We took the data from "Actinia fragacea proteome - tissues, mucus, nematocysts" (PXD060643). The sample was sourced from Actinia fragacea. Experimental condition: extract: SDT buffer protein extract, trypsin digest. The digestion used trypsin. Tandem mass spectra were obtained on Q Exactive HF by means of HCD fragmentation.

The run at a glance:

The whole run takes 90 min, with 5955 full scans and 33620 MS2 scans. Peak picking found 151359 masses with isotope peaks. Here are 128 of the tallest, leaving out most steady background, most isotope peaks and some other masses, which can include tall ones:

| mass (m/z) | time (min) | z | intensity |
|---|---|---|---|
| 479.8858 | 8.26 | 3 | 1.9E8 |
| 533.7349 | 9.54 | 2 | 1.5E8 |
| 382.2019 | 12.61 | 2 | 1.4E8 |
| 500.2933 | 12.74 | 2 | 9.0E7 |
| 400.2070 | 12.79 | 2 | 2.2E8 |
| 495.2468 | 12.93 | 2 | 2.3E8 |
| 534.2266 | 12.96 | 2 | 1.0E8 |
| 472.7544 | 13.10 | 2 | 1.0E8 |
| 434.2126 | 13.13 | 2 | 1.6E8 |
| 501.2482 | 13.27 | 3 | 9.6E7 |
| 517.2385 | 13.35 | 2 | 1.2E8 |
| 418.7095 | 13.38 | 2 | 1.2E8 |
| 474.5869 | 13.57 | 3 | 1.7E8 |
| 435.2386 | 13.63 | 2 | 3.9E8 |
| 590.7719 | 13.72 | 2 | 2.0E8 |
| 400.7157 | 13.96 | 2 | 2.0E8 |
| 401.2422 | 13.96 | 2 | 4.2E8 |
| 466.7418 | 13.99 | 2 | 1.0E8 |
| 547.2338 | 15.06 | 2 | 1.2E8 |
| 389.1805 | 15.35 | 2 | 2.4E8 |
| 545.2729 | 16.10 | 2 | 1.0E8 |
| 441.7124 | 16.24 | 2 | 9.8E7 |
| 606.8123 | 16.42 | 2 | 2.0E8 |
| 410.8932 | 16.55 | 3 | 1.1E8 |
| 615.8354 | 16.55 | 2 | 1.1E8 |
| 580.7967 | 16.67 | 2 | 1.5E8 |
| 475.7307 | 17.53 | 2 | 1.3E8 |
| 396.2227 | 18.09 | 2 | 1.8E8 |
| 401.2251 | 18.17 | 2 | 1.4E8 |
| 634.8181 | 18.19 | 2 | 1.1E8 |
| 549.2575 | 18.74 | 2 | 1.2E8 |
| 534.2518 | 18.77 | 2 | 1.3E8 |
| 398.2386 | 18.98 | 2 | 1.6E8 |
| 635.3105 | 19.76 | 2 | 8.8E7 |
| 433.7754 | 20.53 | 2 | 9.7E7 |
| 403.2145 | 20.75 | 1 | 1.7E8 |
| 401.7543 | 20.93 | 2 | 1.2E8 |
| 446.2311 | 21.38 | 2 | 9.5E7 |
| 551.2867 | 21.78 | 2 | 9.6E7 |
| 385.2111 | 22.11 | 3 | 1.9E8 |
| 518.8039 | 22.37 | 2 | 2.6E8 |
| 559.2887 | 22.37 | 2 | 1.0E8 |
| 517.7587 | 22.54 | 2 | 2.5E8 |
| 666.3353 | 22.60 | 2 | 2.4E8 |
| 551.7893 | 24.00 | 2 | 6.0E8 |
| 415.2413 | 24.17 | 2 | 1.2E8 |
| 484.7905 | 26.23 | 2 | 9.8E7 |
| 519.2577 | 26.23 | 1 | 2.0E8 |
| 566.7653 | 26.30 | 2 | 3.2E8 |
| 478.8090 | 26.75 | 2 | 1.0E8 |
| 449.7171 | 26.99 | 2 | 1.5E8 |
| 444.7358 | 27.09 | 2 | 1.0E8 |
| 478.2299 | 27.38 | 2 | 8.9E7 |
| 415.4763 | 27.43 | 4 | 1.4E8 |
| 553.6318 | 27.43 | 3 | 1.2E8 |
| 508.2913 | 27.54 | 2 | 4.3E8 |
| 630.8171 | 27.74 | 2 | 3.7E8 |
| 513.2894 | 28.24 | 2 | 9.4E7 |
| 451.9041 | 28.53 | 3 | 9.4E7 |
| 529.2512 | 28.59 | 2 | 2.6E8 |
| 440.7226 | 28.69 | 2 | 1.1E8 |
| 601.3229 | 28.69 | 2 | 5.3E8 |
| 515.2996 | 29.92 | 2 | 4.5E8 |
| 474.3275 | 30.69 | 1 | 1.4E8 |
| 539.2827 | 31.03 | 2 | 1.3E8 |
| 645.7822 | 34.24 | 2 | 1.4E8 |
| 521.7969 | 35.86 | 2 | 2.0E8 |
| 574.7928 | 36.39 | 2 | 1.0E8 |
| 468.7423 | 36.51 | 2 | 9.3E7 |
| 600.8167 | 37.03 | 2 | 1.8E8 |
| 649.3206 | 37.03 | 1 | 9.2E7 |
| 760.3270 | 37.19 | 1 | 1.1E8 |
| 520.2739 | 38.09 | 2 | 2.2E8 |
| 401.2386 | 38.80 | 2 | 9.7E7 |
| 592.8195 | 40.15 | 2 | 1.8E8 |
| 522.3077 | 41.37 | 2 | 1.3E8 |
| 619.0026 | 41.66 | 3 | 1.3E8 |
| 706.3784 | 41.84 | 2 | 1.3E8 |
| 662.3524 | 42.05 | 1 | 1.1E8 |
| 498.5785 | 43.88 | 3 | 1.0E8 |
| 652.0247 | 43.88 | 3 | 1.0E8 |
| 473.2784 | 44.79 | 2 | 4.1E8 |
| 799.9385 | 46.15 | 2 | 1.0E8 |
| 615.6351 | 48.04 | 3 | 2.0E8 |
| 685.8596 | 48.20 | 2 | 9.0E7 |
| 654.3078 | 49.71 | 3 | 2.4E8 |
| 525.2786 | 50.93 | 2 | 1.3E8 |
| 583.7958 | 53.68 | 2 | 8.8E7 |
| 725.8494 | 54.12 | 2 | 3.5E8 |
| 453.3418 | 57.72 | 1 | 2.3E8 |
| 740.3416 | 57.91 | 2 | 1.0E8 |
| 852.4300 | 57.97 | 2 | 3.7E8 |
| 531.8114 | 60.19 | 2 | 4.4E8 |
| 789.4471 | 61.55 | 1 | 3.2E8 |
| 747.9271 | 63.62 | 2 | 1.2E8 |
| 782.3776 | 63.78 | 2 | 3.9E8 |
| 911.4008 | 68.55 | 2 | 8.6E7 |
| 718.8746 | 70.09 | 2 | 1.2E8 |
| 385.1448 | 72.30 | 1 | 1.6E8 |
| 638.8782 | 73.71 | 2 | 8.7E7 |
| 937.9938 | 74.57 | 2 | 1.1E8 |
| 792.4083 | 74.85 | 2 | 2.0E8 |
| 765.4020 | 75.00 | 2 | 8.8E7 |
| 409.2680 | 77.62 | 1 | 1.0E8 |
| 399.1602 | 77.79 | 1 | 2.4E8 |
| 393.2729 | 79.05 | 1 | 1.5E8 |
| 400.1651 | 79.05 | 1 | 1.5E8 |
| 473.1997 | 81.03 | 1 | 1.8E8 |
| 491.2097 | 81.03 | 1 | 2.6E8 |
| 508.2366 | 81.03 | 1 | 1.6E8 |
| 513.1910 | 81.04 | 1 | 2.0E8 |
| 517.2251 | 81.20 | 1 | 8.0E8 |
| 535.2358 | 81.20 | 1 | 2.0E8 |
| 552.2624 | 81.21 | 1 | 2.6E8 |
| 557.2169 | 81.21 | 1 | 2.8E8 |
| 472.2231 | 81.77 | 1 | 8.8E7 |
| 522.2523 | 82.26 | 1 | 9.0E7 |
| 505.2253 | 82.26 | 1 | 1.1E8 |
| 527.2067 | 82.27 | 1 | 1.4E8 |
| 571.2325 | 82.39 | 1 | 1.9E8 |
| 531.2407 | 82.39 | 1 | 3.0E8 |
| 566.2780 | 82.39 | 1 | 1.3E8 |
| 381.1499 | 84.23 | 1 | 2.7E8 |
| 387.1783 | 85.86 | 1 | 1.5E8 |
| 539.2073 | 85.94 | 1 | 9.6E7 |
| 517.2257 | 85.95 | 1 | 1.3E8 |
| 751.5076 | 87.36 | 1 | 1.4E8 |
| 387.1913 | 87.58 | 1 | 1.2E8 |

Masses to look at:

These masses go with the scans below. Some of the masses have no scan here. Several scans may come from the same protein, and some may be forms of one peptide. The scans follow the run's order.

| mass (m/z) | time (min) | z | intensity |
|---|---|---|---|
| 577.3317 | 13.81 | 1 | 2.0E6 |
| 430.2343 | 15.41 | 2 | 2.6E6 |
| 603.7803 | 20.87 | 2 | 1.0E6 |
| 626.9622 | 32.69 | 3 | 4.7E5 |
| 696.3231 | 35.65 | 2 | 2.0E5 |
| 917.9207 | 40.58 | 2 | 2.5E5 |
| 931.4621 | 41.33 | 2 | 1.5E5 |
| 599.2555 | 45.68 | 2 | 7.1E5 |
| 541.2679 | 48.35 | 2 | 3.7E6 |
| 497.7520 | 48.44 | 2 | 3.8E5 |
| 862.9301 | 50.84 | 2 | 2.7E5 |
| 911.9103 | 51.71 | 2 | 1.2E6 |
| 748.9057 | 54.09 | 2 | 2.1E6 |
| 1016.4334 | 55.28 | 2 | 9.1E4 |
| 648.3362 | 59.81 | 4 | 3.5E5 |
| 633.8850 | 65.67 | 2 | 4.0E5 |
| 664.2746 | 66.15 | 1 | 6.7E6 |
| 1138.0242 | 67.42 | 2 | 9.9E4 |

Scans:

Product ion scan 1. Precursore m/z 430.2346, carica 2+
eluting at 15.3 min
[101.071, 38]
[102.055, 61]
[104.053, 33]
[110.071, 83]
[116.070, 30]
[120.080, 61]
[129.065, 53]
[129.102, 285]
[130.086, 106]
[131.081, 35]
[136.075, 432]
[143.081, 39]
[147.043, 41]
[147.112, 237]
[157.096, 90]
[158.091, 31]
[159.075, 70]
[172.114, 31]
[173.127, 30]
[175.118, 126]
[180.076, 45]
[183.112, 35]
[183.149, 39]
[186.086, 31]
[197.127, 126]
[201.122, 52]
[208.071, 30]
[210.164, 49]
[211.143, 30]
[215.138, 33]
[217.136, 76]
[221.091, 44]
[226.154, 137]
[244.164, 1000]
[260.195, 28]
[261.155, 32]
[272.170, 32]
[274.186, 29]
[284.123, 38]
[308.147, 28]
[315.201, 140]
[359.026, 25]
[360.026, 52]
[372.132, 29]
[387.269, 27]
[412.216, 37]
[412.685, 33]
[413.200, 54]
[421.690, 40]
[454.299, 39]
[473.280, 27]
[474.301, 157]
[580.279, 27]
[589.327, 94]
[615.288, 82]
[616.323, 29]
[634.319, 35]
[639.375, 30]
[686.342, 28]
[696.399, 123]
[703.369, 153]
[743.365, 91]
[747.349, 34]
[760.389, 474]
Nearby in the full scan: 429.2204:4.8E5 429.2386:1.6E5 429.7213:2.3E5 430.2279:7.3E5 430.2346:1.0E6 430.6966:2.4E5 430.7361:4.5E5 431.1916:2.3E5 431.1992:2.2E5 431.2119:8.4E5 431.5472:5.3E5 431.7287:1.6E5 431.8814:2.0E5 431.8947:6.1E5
Matched peaks: {"y1+ +R": 175.118, "y2+ +V": 274.186, "y3+ +L": 387.269, "y4+ +S": 474.301, "y5+ +D": 589.327, "y6+ +N": 703.369, "y7+ +G": 760.389, "b2+ +VG": 157.096, "y1-NH3+": 158.091, "y6-NH3+": 686.342, "y7-NH3+": 743.365, "a2+": 129.102}
Candidates:
1) VGNDSLVR: very strong, 99%
From: Delta(3,5)-Delta(2,4)-dienoyl-CoA isomerase, mitochondrial (LOC116297115, A0A6P8I096, Actinia tenebrosa)

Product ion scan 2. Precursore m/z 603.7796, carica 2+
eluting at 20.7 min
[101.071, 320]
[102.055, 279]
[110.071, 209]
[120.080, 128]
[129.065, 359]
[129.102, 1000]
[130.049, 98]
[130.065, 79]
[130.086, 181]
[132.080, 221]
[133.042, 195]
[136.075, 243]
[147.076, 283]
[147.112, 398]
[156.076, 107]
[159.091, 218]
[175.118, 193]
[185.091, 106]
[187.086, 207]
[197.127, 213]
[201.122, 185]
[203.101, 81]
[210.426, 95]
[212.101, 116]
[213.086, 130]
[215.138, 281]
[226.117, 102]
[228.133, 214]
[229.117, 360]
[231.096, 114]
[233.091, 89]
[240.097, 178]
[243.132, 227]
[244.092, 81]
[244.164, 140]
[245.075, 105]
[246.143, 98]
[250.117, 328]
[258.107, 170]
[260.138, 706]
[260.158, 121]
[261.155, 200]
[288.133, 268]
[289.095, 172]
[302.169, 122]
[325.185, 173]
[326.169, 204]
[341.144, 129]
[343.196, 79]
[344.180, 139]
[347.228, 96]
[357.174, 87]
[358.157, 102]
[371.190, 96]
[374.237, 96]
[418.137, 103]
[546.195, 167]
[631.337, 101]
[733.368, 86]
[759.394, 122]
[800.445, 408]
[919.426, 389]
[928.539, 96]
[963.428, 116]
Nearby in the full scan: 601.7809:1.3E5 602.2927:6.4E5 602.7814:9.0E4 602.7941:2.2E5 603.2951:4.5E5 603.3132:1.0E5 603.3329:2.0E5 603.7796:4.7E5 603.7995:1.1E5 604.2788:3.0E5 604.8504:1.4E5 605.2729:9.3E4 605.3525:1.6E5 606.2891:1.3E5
Matched peaks: {"y1+ +K": 147.112, "y2+ +N": 261.155, "y3+ +I": 374.237, "y5+ +EQ": 631.337, "y6+ +Q": 759.394, "y7+ +C(cam)": 919.426, "b2+ +TW": 288.133, "y1-H2O+": 129.102, "y1-NH3+": 130.086, "a2+": 260.138, "int EQI": 371.190, "int C(cam)QE": 418.137, "int C(cam)QEQ": 546.195, "Q immonium": 101.071, "E immonium": 102.055, "C(cam) immonium": 133.042, "W immonium": 159.091}
Candidates:
1) TWC(cam)QEQINK: very strong, 99%
From: Tauropine dehydrogenase-like (LOC116298753, A0A6P8I762, Actinia tenebrosa)

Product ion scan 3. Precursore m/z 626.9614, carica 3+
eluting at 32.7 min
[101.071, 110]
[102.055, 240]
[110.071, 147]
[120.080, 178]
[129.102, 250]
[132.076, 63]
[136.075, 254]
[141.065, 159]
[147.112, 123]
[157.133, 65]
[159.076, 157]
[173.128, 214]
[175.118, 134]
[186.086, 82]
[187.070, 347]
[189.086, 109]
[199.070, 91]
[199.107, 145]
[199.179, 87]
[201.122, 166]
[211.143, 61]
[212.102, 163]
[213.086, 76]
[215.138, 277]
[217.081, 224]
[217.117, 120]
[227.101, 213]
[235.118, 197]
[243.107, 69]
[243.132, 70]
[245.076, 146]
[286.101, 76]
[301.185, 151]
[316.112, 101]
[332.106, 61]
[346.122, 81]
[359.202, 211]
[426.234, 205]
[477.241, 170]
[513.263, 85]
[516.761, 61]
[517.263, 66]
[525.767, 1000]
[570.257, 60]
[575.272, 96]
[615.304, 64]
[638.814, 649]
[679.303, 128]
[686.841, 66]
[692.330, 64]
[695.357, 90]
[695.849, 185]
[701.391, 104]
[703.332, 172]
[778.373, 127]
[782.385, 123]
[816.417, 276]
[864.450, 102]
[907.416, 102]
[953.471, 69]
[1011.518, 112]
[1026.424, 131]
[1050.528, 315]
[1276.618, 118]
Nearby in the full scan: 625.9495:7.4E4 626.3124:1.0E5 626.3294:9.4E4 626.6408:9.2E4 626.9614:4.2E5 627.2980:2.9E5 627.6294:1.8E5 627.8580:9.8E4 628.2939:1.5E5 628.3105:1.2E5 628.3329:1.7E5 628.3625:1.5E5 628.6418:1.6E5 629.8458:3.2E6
Matched peaks: {"y1+ +R": 175.118, "y3+ +SP": 359.202, "y5+ +TD": 575.272, "y6+ +Q": 703.332, "y7+ +L": 816.417, "y8+ +H": 953.471, "y8++": 477.241, "y9+ +P": 1050.528, "y9++": 525.767, "y11+ +PE": 1276.618, "y11++": 638.814, "y12++ +L": 695.357, "y14++ +SS": 782.385, "b2+ +AD": 187.070, "b3+ +E": 316.112, "y9-H2O++": 516.761, "y12-NH3++": 686.841, "a2+": 159.076, "int SL-CO": 173.128, "int ES-CO": 189.086, "int ES-H2O": 199.070, "int PE-CO": 199.107, "int SL": 201.122, "int LP": 211.143, "int ES": 217.081, "int PE": 227.101, "int PH": 235.118, "int DE": 245.076, "int DES": 332.106, "int PHLQTD": 692.330, "Q immonium": 101.071, "E immonium": 102.055, "H immonium": 110.071, "y9-H2O++ 13C": 517.263}
Candidates:
1) ADESSLPEPHLQTDSPR: very strong, 99%
From: Uncharacterized protein LOC116290008 (LOC116290008, A0A6P8H8T6, Actinia tenebrosa)

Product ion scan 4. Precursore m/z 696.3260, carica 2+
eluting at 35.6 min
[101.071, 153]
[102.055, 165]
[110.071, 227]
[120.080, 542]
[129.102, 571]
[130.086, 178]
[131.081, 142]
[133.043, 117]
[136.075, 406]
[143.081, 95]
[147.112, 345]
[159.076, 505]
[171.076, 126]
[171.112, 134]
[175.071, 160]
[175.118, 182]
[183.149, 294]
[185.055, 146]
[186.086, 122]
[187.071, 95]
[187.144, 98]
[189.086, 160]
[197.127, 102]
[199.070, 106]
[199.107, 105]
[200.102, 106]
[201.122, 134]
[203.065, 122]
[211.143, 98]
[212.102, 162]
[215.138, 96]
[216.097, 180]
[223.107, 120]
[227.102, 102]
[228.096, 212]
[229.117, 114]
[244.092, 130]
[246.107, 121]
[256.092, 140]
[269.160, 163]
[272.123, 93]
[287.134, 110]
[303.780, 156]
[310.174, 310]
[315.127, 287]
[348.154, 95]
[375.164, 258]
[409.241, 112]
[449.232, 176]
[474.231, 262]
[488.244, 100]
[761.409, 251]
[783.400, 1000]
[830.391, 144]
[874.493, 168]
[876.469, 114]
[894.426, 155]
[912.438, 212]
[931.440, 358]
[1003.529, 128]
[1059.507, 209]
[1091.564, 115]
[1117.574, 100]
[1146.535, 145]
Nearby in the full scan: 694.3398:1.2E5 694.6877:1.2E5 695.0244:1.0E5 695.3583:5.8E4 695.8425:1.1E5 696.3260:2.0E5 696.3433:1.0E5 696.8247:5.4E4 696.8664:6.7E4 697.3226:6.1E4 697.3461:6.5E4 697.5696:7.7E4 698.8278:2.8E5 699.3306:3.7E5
Matched peaks: {"y1+ +K": 147.112, "y2+ +Y": 310.174, "y3+ +V": 409.241, "y6+ +PNY": 783.400, "y7+ +E": 912.438, "y8+ +F": 1059.507, "y9+ +S": 1146.535, "b2+ +TG": 159.076, "b3+ +S": 246.107, "y1-H2O+": 129.102, "y1-NH3+": 130.086, "y7-H2O+": 894.426, "b3-H2O+": 228.096, "b4-H2O+": 315.127, "a2+": 131.081, "int PNY": 375.164, "int PNYV": 474.231, "E immonium": 102.055, "F immonium": 120.080, "Y immonium": 136.075}
Candidates:
1) TGSSFEPNYVYK: very strong, 99%
From: Ubiquitin carboxyl-terminal hydrolase (LOC116305570, A0A6P8IWA9, Actinia tenebrosa)

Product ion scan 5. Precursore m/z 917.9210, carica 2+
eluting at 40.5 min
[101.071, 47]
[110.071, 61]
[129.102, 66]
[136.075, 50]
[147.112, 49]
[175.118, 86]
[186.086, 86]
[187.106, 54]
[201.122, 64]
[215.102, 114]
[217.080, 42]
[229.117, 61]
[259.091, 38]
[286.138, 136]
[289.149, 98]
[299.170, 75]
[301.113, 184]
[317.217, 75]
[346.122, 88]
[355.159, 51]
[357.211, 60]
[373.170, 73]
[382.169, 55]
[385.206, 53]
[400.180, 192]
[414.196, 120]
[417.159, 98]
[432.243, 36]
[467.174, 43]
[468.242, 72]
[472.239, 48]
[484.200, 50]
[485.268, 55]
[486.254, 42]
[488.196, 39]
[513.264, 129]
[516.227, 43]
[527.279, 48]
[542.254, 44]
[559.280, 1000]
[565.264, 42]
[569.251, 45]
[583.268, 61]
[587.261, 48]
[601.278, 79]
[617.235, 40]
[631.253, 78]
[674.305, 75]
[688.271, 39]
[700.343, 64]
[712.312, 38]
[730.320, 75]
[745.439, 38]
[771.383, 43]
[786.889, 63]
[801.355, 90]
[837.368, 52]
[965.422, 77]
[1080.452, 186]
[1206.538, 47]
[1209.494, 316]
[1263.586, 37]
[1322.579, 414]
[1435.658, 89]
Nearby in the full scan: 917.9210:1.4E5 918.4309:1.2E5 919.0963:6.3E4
Matched peaks: {"y1+ +R": 175.118, "y5+": 559.280, "y6+ +D": 674.305, "y7+ +Y": 837.368, "y8+ +Q": 965.422, "y9+ +D": 1080.452, "y10+ +E": 1209.494, "y11+ +I": 1322.579, "y12+ +I": 1435.658, "b2+ +VD": 215.102, "b4+ +GQ": 400.180, "b5+ +I": 513.264, "y5-NH3+": 542.254, "b4-H2O+": 382.169, "a2+": 187.106, "a5+": 485.268, "int GQ": 186.086, "int GQI": 299.170, "int DGQ": 301.113, "int DGQI": 414.196, "Q immonium": 101.071, "Y immonium": 136.075}
Candidates:
1) VDGQIIEDQYDPGTER: very strong, 99%
From: Uncharacterized protein LOC116290008 (LOC116290008, A0A6P8H8T6, Actinia tenebrosa)

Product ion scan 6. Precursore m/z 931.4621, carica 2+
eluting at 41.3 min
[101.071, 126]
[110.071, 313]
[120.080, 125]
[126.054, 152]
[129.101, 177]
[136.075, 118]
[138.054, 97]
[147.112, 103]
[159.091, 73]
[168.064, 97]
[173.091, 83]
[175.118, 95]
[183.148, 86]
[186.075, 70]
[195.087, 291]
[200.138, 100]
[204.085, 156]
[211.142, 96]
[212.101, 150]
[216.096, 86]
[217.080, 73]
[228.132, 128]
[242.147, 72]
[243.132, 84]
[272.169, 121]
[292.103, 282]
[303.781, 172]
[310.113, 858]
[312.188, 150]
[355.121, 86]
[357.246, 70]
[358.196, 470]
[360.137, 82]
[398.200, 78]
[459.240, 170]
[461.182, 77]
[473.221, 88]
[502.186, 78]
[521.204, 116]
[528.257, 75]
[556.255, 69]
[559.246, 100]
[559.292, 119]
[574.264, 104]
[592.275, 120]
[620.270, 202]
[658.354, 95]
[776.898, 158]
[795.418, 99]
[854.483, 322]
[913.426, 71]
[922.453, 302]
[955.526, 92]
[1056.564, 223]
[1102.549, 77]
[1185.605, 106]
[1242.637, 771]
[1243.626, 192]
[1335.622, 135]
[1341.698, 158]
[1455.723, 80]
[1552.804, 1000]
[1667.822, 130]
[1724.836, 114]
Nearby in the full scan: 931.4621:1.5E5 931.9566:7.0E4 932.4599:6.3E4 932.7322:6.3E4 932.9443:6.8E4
Matched peaks: {"y1+ +R": 175.118, "y2+ +P": 272.169, "y4+ +TW": 559.292, "y5+ +V": 658.354, "y7+ +PV": 854.483, "y8+ +T": 955.526, "y9+ +T": 1056.564, "y10+ +E": 1185.605, "y11+ +G": 1242.637, "y12+ +V": 1341.698, "y13+ +N": 1455.723, "y14+ +P": 1552.804, "y14++": 776.898, "y15+ +D": 1667.822, "y16+ +G": 1724.836, "b2+ +HG": 195.087, "b3+ +D": 310.113, "b5+ +PN": 521.204, "b6+ +V": 620.270, "b3-H2O+": 292.103, "a6+": 592.275, "precursor-H2O++": 922.453, "int PN": 212.101, "H immonium": 110.071, "W immonium": 159.091}
Candidates:
1) HGDPNVGETTPVVTWPR: very strong, 99%
From: Carboxylic ester hydrolase (LOC116299093, A0A6P8I6I9, Actinia tenebrosa)

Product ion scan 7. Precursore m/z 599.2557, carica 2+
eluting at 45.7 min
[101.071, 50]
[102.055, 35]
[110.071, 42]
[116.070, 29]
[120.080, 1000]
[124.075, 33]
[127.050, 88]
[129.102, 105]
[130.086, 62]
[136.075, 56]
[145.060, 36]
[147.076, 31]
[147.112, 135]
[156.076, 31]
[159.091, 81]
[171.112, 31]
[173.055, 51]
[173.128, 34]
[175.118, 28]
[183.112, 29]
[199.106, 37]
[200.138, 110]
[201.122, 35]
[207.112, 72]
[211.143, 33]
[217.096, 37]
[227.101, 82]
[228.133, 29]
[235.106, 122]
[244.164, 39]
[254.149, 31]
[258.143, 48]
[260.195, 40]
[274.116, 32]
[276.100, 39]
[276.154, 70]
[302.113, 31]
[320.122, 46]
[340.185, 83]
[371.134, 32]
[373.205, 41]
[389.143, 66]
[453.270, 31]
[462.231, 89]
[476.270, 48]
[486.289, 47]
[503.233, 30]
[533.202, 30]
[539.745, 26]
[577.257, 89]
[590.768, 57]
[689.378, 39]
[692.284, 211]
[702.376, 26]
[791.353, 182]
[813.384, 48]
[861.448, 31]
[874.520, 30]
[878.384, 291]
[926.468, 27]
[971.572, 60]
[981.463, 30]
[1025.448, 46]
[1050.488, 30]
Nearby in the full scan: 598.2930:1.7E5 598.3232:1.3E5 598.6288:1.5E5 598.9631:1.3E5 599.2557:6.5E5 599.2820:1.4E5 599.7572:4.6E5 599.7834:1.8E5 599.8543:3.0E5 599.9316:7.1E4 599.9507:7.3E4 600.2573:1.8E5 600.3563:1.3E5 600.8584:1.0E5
Matched peaks: {"y1+ +K": 147.112, "y2+ +E": 276.154, "y3+ +W": 462.231, "y4+ +D": 577.257, "y5+ +D": 692.284, "y6+ +V": 791.353, "y7+ +S": 878.384, "y8+ +F": 1025.448, "b2+ +GD": 173.055, "b3+ +F": 320.122, "y1-H2O+": 129.102, "y1-NH3+": 130.086, "y2-H2O+": 258.143, "b3-H2O+": 302.113, "b4-H2O+": 389.143, "a2+": 145.060, "int FS-CO": 207.112, "int FS-H2O": 217.096, "int FS": 235.106, "E immonium": 102.055, "F immonium": 120.080, "W immonium": 159.091}
Candidates:
1) GDFSVDDWEK: very strong, 99%
From: Ubiquitin carboxyl-terminal hydrolase (LOC116305570, A0A6P8IWA9, Actinia tenebrosa)

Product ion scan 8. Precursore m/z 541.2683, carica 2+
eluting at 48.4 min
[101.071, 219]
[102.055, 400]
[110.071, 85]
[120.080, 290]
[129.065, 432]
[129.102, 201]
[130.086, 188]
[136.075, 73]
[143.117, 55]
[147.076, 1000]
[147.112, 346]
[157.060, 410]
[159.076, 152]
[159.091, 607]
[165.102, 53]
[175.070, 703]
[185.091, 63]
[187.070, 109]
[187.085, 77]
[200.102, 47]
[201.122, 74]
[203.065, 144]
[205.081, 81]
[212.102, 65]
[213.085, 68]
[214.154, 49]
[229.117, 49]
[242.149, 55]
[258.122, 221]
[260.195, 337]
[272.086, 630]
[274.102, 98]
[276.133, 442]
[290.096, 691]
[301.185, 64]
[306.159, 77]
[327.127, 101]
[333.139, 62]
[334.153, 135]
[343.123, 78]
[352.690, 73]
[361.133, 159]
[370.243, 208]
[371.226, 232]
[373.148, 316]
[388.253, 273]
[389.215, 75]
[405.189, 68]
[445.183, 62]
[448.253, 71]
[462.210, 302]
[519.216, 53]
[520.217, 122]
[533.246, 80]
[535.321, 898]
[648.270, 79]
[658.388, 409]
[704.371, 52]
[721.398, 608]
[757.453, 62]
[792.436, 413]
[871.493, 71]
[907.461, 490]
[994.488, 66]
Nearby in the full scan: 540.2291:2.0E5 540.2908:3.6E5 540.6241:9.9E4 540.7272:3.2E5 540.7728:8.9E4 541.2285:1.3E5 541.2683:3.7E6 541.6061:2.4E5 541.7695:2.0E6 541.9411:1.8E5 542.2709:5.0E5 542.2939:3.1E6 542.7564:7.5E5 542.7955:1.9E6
Matched peaks: {"y1+ +K": 147.112, "y2+ +I": 260.195, "y3+ +Q": 388.253, "y4+ +F": 535.321, "y5+ +W": 721.398, "y6+ +A": 792.436, "y7+ +D": 907.461, "y8+ +S": 994.488, "b2+ +SS": 175.070, "b3+ +D": 290.096, "b4+ +A": 361.133, "y1-H2O+": 129.102, "y1-NH3+": 130.086, "y3-H2O+": 370.243, "y3-NH3+": 371.226, "y5-NH3+": 704.371, "y5-NH3++": 352.690, "b2-H2O+": 157.060, "b3-H2O+": 272.086, "b4-H2O+": 343.123, "a2+": 147.076, "a4+": 333.139, "int DA-CO": 159.076, "int DA": 187.070, "int SD": 203.065, "int QI-CO": 214.154, "int QI": 242.149, "int AW": 258.122, "int SDA": 274.102, "int FQ": 276.133, "int WF-CO": 306.159, "int WF": 334.153, "int DAW": 373.148, "int FQI": 389.215, "int AWF": 405.189, "int WFQ": 462.210, "int DAWF": 520.217, "int AWFQ": 533.246, "Q immonium": 101.071, "F immonium": 120.080, "W immonium": 159.091}
Candidates:
1) SSDAWFQIK: very strong, 99%
From: Delta(3,5)-Delta(2,4)-dienoyl-CoA isomerase, mitochondrial (LOC116297115, A0A6P8I096, Actinia tenebrosa)

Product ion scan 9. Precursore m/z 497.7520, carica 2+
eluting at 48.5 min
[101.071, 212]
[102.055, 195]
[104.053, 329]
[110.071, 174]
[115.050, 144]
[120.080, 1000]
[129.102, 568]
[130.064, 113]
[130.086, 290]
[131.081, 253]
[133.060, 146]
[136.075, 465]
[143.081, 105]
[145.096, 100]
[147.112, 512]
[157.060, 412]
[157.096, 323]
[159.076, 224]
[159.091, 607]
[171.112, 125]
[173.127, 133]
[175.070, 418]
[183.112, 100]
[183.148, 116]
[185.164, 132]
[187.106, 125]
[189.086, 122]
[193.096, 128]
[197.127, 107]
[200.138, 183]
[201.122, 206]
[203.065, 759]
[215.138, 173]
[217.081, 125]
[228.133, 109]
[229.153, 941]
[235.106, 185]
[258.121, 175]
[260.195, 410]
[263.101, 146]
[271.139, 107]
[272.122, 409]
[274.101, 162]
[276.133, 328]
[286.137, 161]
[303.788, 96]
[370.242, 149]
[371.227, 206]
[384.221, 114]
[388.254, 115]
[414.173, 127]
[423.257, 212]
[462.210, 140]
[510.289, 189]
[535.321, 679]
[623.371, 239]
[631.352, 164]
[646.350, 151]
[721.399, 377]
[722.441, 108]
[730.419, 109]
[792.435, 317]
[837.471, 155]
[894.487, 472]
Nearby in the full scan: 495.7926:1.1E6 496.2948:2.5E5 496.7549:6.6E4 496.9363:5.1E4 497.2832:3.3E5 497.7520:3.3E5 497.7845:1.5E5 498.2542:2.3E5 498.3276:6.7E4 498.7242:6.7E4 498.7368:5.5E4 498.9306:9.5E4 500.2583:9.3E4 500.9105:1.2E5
Against scan 8, this peptide measures about 87.03 Da lighter. The peaks in common include that scan's y1+, y2+, y3+, y4+, y5+ and y6+. Moved by the same mass: that scan's b3+ to 203.065 (b2+ here), b4+ to 274.101 (b3+ here).
Matched peaks: {"y1+ +K": 147.112, "y2+ +I": 260.195, "y3+ +Q": 388.254, "y4+ +F": 535.321, "y5+ +W": 721.399, "y6+ +A": 792.435, "b2+ +SD": 203.065, "b3+ +A": 274.101, "y1-H2O+": 129.102, "y1-NH3+": 130.086, "y3-H2O+": 370.242, "y3-NH3+": 371.227, "a2+": 175.070, "int WFQ": 462.210, "Q immonium": 101.071, "F immonium": 120.080, "W immonium": 159.091}
Candidates:
1) SDAWFQIK: very strong, 99%
From: Delta(3,5)-Delta(2,4)-dienoyl-CoA isomerase, mitochondrial (LOC116297115, A0A6P8I096, Actinia tenebrosa)

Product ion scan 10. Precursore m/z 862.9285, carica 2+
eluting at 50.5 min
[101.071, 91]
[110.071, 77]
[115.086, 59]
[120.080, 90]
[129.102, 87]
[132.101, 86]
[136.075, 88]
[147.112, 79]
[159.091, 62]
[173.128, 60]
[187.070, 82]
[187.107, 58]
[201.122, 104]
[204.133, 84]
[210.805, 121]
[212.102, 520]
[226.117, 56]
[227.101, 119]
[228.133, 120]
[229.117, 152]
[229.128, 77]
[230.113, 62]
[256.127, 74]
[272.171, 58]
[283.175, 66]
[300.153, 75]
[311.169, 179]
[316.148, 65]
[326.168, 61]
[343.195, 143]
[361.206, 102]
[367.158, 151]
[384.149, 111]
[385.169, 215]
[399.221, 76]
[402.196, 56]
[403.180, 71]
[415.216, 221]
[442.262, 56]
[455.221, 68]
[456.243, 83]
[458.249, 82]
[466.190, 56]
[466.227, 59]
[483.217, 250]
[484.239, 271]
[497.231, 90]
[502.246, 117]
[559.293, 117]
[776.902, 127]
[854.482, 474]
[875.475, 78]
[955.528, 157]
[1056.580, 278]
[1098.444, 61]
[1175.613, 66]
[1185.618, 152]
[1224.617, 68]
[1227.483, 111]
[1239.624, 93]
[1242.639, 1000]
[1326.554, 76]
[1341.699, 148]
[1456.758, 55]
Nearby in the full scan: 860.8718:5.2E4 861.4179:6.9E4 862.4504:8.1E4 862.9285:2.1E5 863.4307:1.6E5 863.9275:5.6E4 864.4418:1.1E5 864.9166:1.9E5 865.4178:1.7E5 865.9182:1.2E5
Against scan 6, the neutral mass is about 137.07 Da lighter. Recurring here: scan 6's y4+, y7+, y8+, y9+, y10+, y11+, y12+ and y14++.
Matched peaks: {"y2+ +PR": 272.171, "y3+ +W": 458.249, "y4+ +T": 559.293, "y7+ +PVV": 854.482, "y8+ +T": 955.528, "y9+ +T": 1056.580, "y10+ +E": 1185.618, "y11+ +G": 1242.639, "y12+ +V": 1341.699, "y14++ +PN": 776.902, "b4+": 384.149, "b5+ +V": 483.217, "b5-NH3+": 466.190, "a5+": 455.221, "int TTP": 300.153, "int PNV": 311.169, "int TTPV": 399.221, "int PNVGE": 497.231, "W immonium": 159.091}
Candidates:
1) GDPNVGETTPVVTWPR: very strong, 99%
From: Carboxylic ester hydrolase (LOC116299093, A0A6P8I6I9, Actinia tenebrosa)

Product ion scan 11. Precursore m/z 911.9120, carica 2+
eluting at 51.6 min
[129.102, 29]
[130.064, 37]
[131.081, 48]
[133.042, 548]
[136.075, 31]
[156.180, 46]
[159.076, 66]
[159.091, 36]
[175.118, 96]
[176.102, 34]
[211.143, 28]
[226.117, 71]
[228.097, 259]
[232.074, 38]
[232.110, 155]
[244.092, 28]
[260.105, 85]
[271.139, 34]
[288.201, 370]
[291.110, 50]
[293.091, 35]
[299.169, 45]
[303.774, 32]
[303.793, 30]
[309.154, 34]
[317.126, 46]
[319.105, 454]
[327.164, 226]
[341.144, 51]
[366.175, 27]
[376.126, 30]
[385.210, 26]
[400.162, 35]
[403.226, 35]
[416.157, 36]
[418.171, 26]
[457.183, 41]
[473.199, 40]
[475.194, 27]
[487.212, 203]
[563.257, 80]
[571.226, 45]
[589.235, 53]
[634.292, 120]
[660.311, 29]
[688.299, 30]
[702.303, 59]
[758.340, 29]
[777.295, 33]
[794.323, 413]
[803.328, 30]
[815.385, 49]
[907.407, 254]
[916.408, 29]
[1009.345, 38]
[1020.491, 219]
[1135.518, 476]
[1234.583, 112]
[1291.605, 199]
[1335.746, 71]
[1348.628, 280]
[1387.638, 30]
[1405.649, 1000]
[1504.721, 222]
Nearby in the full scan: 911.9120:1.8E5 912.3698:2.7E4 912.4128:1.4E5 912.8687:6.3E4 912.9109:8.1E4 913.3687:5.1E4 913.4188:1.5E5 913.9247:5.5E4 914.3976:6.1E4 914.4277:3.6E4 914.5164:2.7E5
Matched peaks: {"y1+ +R": 175.118, "y2+ +I": 288.201, "y3+ +D": 403.226, "y4+ +C(cam)": 563.257, "y5+ +A": 634.292, "y6+ +C(cam)": 794.323, "y14+": 1504.721, "b2+ +SA": 159.076, "b3+ +C(cam)": 319.105, "y6-NH3+": 777.295, "a2+": 131.081, "a3+": 291.110, "int GGGV": 271.139, "C(cam) immonium": 133.042}
Candidates:
1) SAC(cam)IGGGVDLVC(cam)AC(cam)DIR: moderate, 80%
2) SAC(cam)IGGGVDVLC(cam)AC(cam)DIR: very weak, 20%
These differ by one swap of neighbours.
From: Delta(3,5)-Delta(2,4)-dienoyl-CoA isomerase, mitochondrial (LOC116297115, A0A6P8I096, Actinia tenebrosa), if the peptide is right

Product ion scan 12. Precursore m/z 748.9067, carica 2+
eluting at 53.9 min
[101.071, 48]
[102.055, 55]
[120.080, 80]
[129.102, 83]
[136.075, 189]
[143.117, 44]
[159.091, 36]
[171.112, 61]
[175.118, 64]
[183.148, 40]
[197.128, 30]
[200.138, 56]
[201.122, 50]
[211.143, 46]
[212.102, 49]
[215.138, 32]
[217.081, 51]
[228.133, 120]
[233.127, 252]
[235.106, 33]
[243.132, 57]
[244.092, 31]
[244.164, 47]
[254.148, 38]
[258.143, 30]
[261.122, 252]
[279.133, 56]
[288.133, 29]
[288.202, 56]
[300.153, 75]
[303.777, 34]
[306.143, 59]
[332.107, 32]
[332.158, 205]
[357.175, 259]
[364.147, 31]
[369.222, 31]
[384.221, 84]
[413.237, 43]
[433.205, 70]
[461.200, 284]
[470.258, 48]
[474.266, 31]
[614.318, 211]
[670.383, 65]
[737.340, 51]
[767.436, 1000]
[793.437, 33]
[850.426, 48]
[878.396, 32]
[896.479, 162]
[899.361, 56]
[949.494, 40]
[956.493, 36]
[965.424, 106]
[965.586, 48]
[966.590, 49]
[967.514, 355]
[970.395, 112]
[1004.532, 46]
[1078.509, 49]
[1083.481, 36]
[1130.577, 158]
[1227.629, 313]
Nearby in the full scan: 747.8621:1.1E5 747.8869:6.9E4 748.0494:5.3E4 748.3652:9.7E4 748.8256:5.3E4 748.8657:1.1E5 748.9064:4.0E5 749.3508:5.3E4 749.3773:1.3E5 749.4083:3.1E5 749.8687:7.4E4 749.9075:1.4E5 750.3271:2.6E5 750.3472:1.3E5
Matched peaks: {"y1+ +R": 175.118, "y2+ +L": 288.202, "y4+ +GE": 474.266, "y6+ +PV": 670.383, "y7+ +P": 767.436, "y7++": 384.221, "y8+ +E": 896.479, "y9+ +A": 967.514, "y10+ +Y": 1130.577, "y11+ +P": 1227.629, "y11++": 614.318, "a2+": 129.102, "int GI-CO": 143.117, "int GI": 171.112, "int IP-CO": 183.148, "int PV": 197.128, "int IP": 211.143, "int EL-CO": 215.138, "int PY-CO": 233.127, "int YA": 235.106, "int EL": 243.132, "int PVG": 254.148, "int PY": 261.122, "int GEL": 300.153, "int PYA": 332.158, "int YAE": 364.147, "int PYAE": 461.200, "E immonium": 102.055, "Y immonium": 136.075}
Candidates:
1) VGIPYAEPPVGELR: very strong, 99%
From: Carboxylic ester hydrolase (LOC116299093, A0A6P8I6I9, Actinia tenebrosa)

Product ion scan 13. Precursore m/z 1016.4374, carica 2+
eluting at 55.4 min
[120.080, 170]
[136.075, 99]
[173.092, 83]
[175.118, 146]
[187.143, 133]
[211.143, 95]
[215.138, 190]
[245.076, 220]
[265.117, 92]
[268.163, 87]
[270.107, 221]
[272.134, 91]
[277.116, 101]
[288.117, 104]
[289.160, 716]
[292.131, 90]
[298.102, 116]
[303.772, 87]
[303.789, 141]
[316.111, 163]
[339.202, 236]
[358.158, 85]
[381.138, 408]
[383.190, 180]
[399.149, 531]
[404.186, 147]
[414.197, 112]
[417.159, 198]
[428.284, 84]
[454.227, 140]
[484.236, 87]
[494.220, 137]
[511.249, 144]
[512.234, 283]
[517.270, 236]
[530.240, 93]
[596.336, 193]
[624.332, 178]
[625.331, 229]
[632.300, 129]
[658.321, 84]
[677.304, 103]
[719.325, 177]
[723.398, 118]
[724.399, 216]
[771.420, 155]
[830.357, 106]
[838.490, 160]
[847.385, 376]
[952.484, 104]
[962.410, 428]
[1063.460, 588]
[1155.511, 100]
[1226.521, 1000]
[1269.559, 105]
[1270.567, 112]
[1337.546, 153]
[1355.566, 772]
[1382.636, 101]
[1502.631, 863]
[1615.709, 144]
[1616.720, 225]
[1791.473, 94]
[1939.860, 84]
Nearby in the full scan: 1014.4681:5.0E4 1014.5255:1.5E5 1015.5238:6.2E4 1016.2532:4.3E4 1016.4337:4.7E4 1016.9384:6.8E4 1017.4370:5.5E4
Matched peaks: {"y1+ +R": 175.118, "y2+ +N": 289.160, "y3+ +D": 404.186, "y4+ +L": 517.270, "y5+ +D": 632.300, "y6+ +S": 719.325, "y7+ +Q": 847.385, "y8+ +D": 962.410, "y9+ +T": 1063.460, "y10+ +Y": 1226.521, "y11+ +E": 1355.566, "y12+ +F": 1502.631, "y13+ +L": 1615.709, "b2+ +ED": 245.076, "b3+ +A": 316.111, "b4+ +T": 417.159, "b5+ +L": 530.240, "b6+ +F": 677.304, "y2-NH3+": 272.134, "y7-NH3+": 830.357, "y11-H2O+": 1337.546, "b3-H2O+": 298.102, "b4-H2O+": 399.149, "b5-H2O+": 512.234, "a3+": 288.117, "int AT": 173.092, "int TL-CO": 187.143, "int TL": 215.138, "int YT": 265.117, "int FE": 277.116, "F immonium": 120.080, "Y immonium": 136.075, "y13+ 13C": 1616.720}
Candidates:
1) EDATLFEYTDQSDLDNR: very strong, 99%
From: Carboxylic ester hydrolase (LOC116299093, A0A6P8I6I9, Actinia tenebrosa)

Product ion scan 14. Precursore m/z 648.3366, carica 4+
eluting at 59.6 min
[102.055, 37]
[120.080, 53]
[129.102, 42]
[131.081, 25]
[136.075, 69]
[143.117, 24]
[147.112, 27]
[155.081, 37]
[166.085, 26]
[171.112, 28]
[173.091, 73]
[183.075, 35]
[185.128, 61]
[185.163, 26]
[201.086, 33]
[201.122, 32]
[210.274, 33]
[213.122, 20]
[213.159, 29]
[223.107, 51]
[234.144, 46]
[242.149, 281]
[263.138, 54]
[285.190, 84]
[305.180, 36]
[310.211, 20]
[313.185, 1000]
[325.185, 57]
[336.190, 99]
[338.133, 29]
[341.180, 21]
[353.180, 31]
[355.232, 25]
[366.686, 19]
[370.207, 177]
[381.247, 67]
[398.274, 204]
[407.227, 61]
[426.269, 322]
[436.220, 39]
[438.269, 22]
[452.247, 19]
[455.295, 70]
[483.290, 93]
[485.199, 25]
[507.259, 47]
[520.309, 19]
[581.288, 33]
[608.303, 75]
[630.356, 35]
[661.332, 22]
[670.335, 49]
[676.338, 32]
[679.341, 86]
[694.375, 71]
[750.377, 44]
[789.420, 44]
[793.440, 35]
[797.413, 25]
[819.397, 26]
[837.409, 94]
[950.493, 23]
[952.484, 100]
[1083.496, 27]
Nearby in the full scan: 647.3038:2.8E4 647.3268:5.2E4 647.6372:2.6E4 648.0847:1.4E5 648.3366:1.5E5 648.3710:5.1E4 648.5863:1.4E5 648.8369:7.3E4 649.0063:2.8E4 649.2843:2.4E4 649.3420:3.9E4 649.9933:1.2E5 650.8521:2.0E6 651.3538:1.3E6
Matched peaks: {"y1+ +K": 147.112, "y2+ +S": 234.144, "y3+ +A": 305.180, "y4+ +M": 436.220, "y5+ +A": 507.259, "y6+ +T": 608.303, "y7+ +A": 679.341, "y8+ +A": 750.377, "y9+ +S": 837.409, "y10+ +I": 950.493, "b2+ +EA": 201.086, "y1-H2O+": 129.102, "y7-H2O+": 661.332, "y8-H2O++": 366.686, "y9-H2O+": 819.397, "b2-H2O+": 183.075, "b4-H2O+": 353.180, "b5-H2O+": 452.247, "b7-H2O+": 676.338, "b8-H2O+": 789.420, "b9-H2O+": 952.484, "a1+": 102.055, "a2+": 173.091, "int AGL": 242.149, "int PDK": 341.180, "int PDKESL": 670.335, "Y immonium": 136.075}
Candidates:
1) EAGLVSHIYPDKESLISAATAMASK isolated at M+1: strong, 90%
From: Delta(3,5)-Delta(2,4)-dienoyl-CoA isomerase, mitochondrial (LOC116297115, A0A6P8I096, Actinia tenebrosa)

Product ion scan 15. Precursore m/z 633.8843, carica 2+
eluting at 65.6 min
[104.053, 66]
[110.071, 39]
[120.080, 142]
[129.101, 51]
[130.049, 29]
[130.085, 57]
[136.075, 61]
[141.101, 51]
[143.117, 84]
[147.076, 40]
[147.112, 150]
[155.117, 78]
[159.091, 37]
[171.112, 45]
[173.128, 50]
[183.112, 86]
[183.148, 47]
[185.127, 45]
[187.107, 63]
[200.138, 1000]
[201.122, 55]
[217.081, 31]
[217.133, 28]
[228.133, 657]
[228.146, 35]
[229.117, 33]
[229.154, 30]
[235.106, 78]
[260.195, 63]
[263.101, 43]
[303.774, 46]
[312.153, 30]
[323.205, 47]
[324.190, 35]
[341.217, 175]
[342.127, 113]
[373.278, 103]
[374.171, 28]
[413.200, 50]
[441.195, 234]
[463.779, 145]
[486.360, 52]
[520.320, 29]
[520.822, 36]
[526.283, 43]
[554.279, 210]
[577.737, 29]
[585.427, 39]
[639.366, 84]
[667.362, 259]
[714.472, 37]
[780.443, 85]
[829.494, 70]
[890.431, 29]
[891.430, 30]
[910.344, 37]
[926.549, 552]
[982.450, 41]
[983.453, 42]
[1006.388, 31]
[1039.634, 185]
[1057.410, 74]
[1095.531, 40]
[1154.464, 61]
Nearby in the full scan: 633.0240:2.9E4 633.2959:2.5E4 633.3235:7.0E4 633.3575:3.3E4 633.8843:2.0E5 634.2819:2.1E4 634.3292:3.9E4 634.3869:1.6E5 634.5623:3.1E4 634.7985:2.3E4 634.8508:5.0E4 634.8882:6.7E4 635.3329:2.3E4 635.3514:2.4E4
Matched peaks: {"y1+ +K": 147.112, "y2+ +L": 260.195, "y3+ +L": 373.278, "y4+ +I": 486.360, "y5+ +V": 585.427, "y6+ +E": 714.472, "y7+ +D": 829.494, "y8+ +P": 926.549, "y8++": 463.779, "y9+ +L": 1039.634, "y9++": 520.320, "b2+ +NI": 228.133, "b3+ +L": 341.217, "y1-H2O+": 129.101, "y1-NH3+": 130.085, "b3-H2O+": 323.205, "b3-NH3+": 324.190, "a2+": 200.138, "int EV-CO": 201.122, "int EV": 229.117, "int PDE": 342.127, "int PDEV": 441.195, "int PDEVI": 554.279, "int PDEVIL": 667.362, "y9++ 13C": 520.822}
Candidates:
1) NILPDEVILLK: very strong, 99%
From: Adenylate kinase 9-like (LOC116308064, A0A6P8JCG9, Actinia tenebrosa)

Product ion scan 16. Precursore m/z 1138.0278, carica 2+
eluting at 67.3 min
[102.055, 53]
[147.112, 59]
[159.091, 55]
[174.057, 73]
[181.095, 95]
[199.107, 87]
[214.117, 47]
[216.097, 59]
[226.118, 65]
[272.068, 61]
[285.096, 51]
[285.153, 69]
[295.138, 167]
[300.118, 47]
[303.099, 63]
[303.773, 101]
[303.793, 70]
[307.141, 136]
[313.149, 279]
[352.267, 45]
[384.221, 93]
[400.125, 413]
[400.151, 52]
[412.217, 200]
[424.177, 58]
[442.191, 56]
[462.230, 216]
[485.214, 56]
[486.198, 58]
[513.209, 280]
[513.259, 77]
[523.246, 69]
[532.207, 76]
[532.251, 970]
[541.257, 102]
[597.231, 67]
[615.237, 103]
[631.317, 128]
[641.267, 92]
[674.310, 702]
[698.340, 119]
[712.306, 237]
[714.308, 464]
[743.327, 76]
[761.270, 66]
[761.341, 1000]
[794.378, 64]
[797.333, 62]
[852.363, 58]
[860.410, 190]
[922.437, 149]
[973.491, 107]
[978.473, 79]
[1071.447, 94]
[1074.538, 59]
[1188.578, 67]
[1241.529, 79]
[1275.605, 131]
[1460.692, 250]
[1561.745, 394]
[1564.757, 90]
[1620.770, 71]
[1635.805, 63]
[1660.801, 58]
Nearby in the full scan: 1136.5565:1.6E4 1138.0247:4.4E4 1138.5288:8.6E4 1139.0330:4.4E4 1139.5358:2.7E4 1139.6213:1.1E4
Matched peaks: {"y1+ +K": 147.112, "y3+ +WE": 462.230, "y5+ +PD": 674.310, "y6+ +S": 761.341, "y7+ +V": 860.410, "y8+ +L": 973.491, "y9+ +T": 1074.538, "y10+ +N": 1188.578, "y11+ +S": 1275.605, "y13+ +GQ": 1460.692, "y14+ +T": 1561.745, "y15+ +V": 1660.801, "b1+ +(ac)-M": 174.057, "b2+ +E": 303.099, "b3+ +P": 400.151, "b5+ +TN": 615.237, "b6+ +V": 714.308, "y6-H2O+": 743.327, "y18-NH3++": 978.473, "b5-H2O+": 597.231, "int PT-H2O": 181.095, "int PT": 199.107, "int NV": 214.117, "int TN": 216.097, "int PTN-H2O": 295.138, "int SPD": 300.118, "int PTN": 313.149, "int PTNV": 412.217, "int EPTN": 442.191, "int SPDW": 486.198, "E immonium": 102.055, "W immonium": 159.091}
Candidates:
1) (ac)-MEPTNVTGQSNTLVSPDWEK: very strong, 99%
From: Uncharacterized protein LOC116290008 (LOC116290008, A0A6P8H8T6, Actinia tenebrosa)

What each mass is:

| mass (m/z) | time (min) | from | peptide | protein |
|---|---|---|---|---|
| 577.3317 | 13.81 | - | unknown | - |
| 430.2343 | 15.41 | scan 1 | VGNDSLVR | Delta(3,5)-Delta(2,4)-dienoyl-CoA isomerase, mitochondrial (A0A6P8I096) |
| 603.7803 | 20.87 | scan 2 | TWC(cam)QEQINK | Tauropine dehydrogenase-like (A0A6P8I762) |
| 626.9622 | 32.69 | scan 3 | ADESSLPEPHLQTDSPR | Uncharacterized protein LOC116290008 (A0A6P8H8T6) |
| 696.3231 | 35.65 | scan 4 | TGSSFEPNYVYK | Ubiquitin carboxyl-terminal hydrolase (A0A6P8IWA9) |
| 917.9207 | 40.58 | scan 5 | VDGQIIEDQYDPGTER | Uncharacterized protein LOC116290008 (A0A6P8H8T6) |
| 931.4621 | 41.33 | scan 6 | HGDPNVGETTPVVTWPR | Carboxylic ester hydrolase (A0A6P8I6I9) |
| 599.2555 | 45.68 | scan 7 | GDFSVDDWEK | Ubiquitin carboxyl-terminal hydrolase (A0A6P8IWA9) |
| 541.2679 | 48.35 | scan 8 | SSDAWFQIK | Delta(3,5)-Delta(2,4)-dienoyl-CoA isomerase, mitochondrial (A0A6P8I096) |
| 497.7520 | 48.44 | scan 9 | SDAWFQIK | Delta(3,5)-Delta(2,4)-dienoyl-CoA isomerase, mitochondrial (A0A6P8I096) |
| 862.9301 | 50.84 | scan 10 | GDPNVGETTPVVTWPR | Carboxylic ester hydrolase (A0A6P8I6I9) |
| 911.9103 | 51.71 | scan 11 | SAC(cam)IGGGVDLVC(cam)AC(cam)DIR (uncertain) | Delta(3,5)-Delta(2,4)-dienoyl-CoA isomerase, mitochondrial (A0A6P8I096), if the peptide is right |
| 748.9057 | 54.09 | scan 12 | VGIPYAEPPVGELR | Carboxylic ester hydrolase (A0A6P8I6I9) |
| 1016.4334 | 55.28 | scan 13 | EDATLFEYTDQSDLDNR | Carboxylic ester hydrolase (A0A6P8I6I9) |
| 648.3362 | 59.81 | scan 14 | EAGLVSHIYPDKESLISAATAMASK isolated at M+1 | Delta(3,5)-Delta(2,4)-dienoyl-CoA isomerase, mitochondrial (A0A6P8I096) |
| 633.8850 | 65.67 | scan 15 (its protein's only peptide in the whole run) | NILPDEVILLK | Adenylate kinase 9-like (A0A6P8JCG9) (rests on one peptide) |
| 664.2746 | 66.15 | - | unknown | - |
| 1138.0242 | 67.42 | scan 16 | (ac)-MEPTNVTGQSNTLVSPDWEK | Uncharacterized protein LOC116290008 (A0A6P8H8T6) |

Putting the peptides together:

- Scans 1, 8, 9 and 14: 4 peptides of Delta(3,5)-Delta(2,4)-dienoyl-CoA isomerase, mitochondrial (LOC116297115, A0A6P8I096, Actinia tenebrosa). These scans cover residues 185-193, 213-220 and 236-260 of its 322 residues. Scan 11 may belong here too.
- Scans 3, 5 and 16: 3 peptides of Uncharacterized protein LOC116290008 (LOC116290008, A0A6P8H8T6, Actinia tenebrosa). These scans cover residues 1-20, 52-67 and 1664-1680 of its 1753 residues.
- Scans 4 and 7: 2 peptides of Ubiquitin carboxyl-terminal hydrolase (LOC116305570, A0A6P8IWA9, Actinia tenebrosa). These scans cover residues 11-20 and 466-477 of its 773 residues.
- Scans 6, 10, 12 and 13: 4 peptides of Carboxylic ester hydrolase (LOC116299093, A0A6P8I6I9, Actinia tenebrosa). These scans cover residues 52-65, 385-401 and 506-522 of its 582 residues.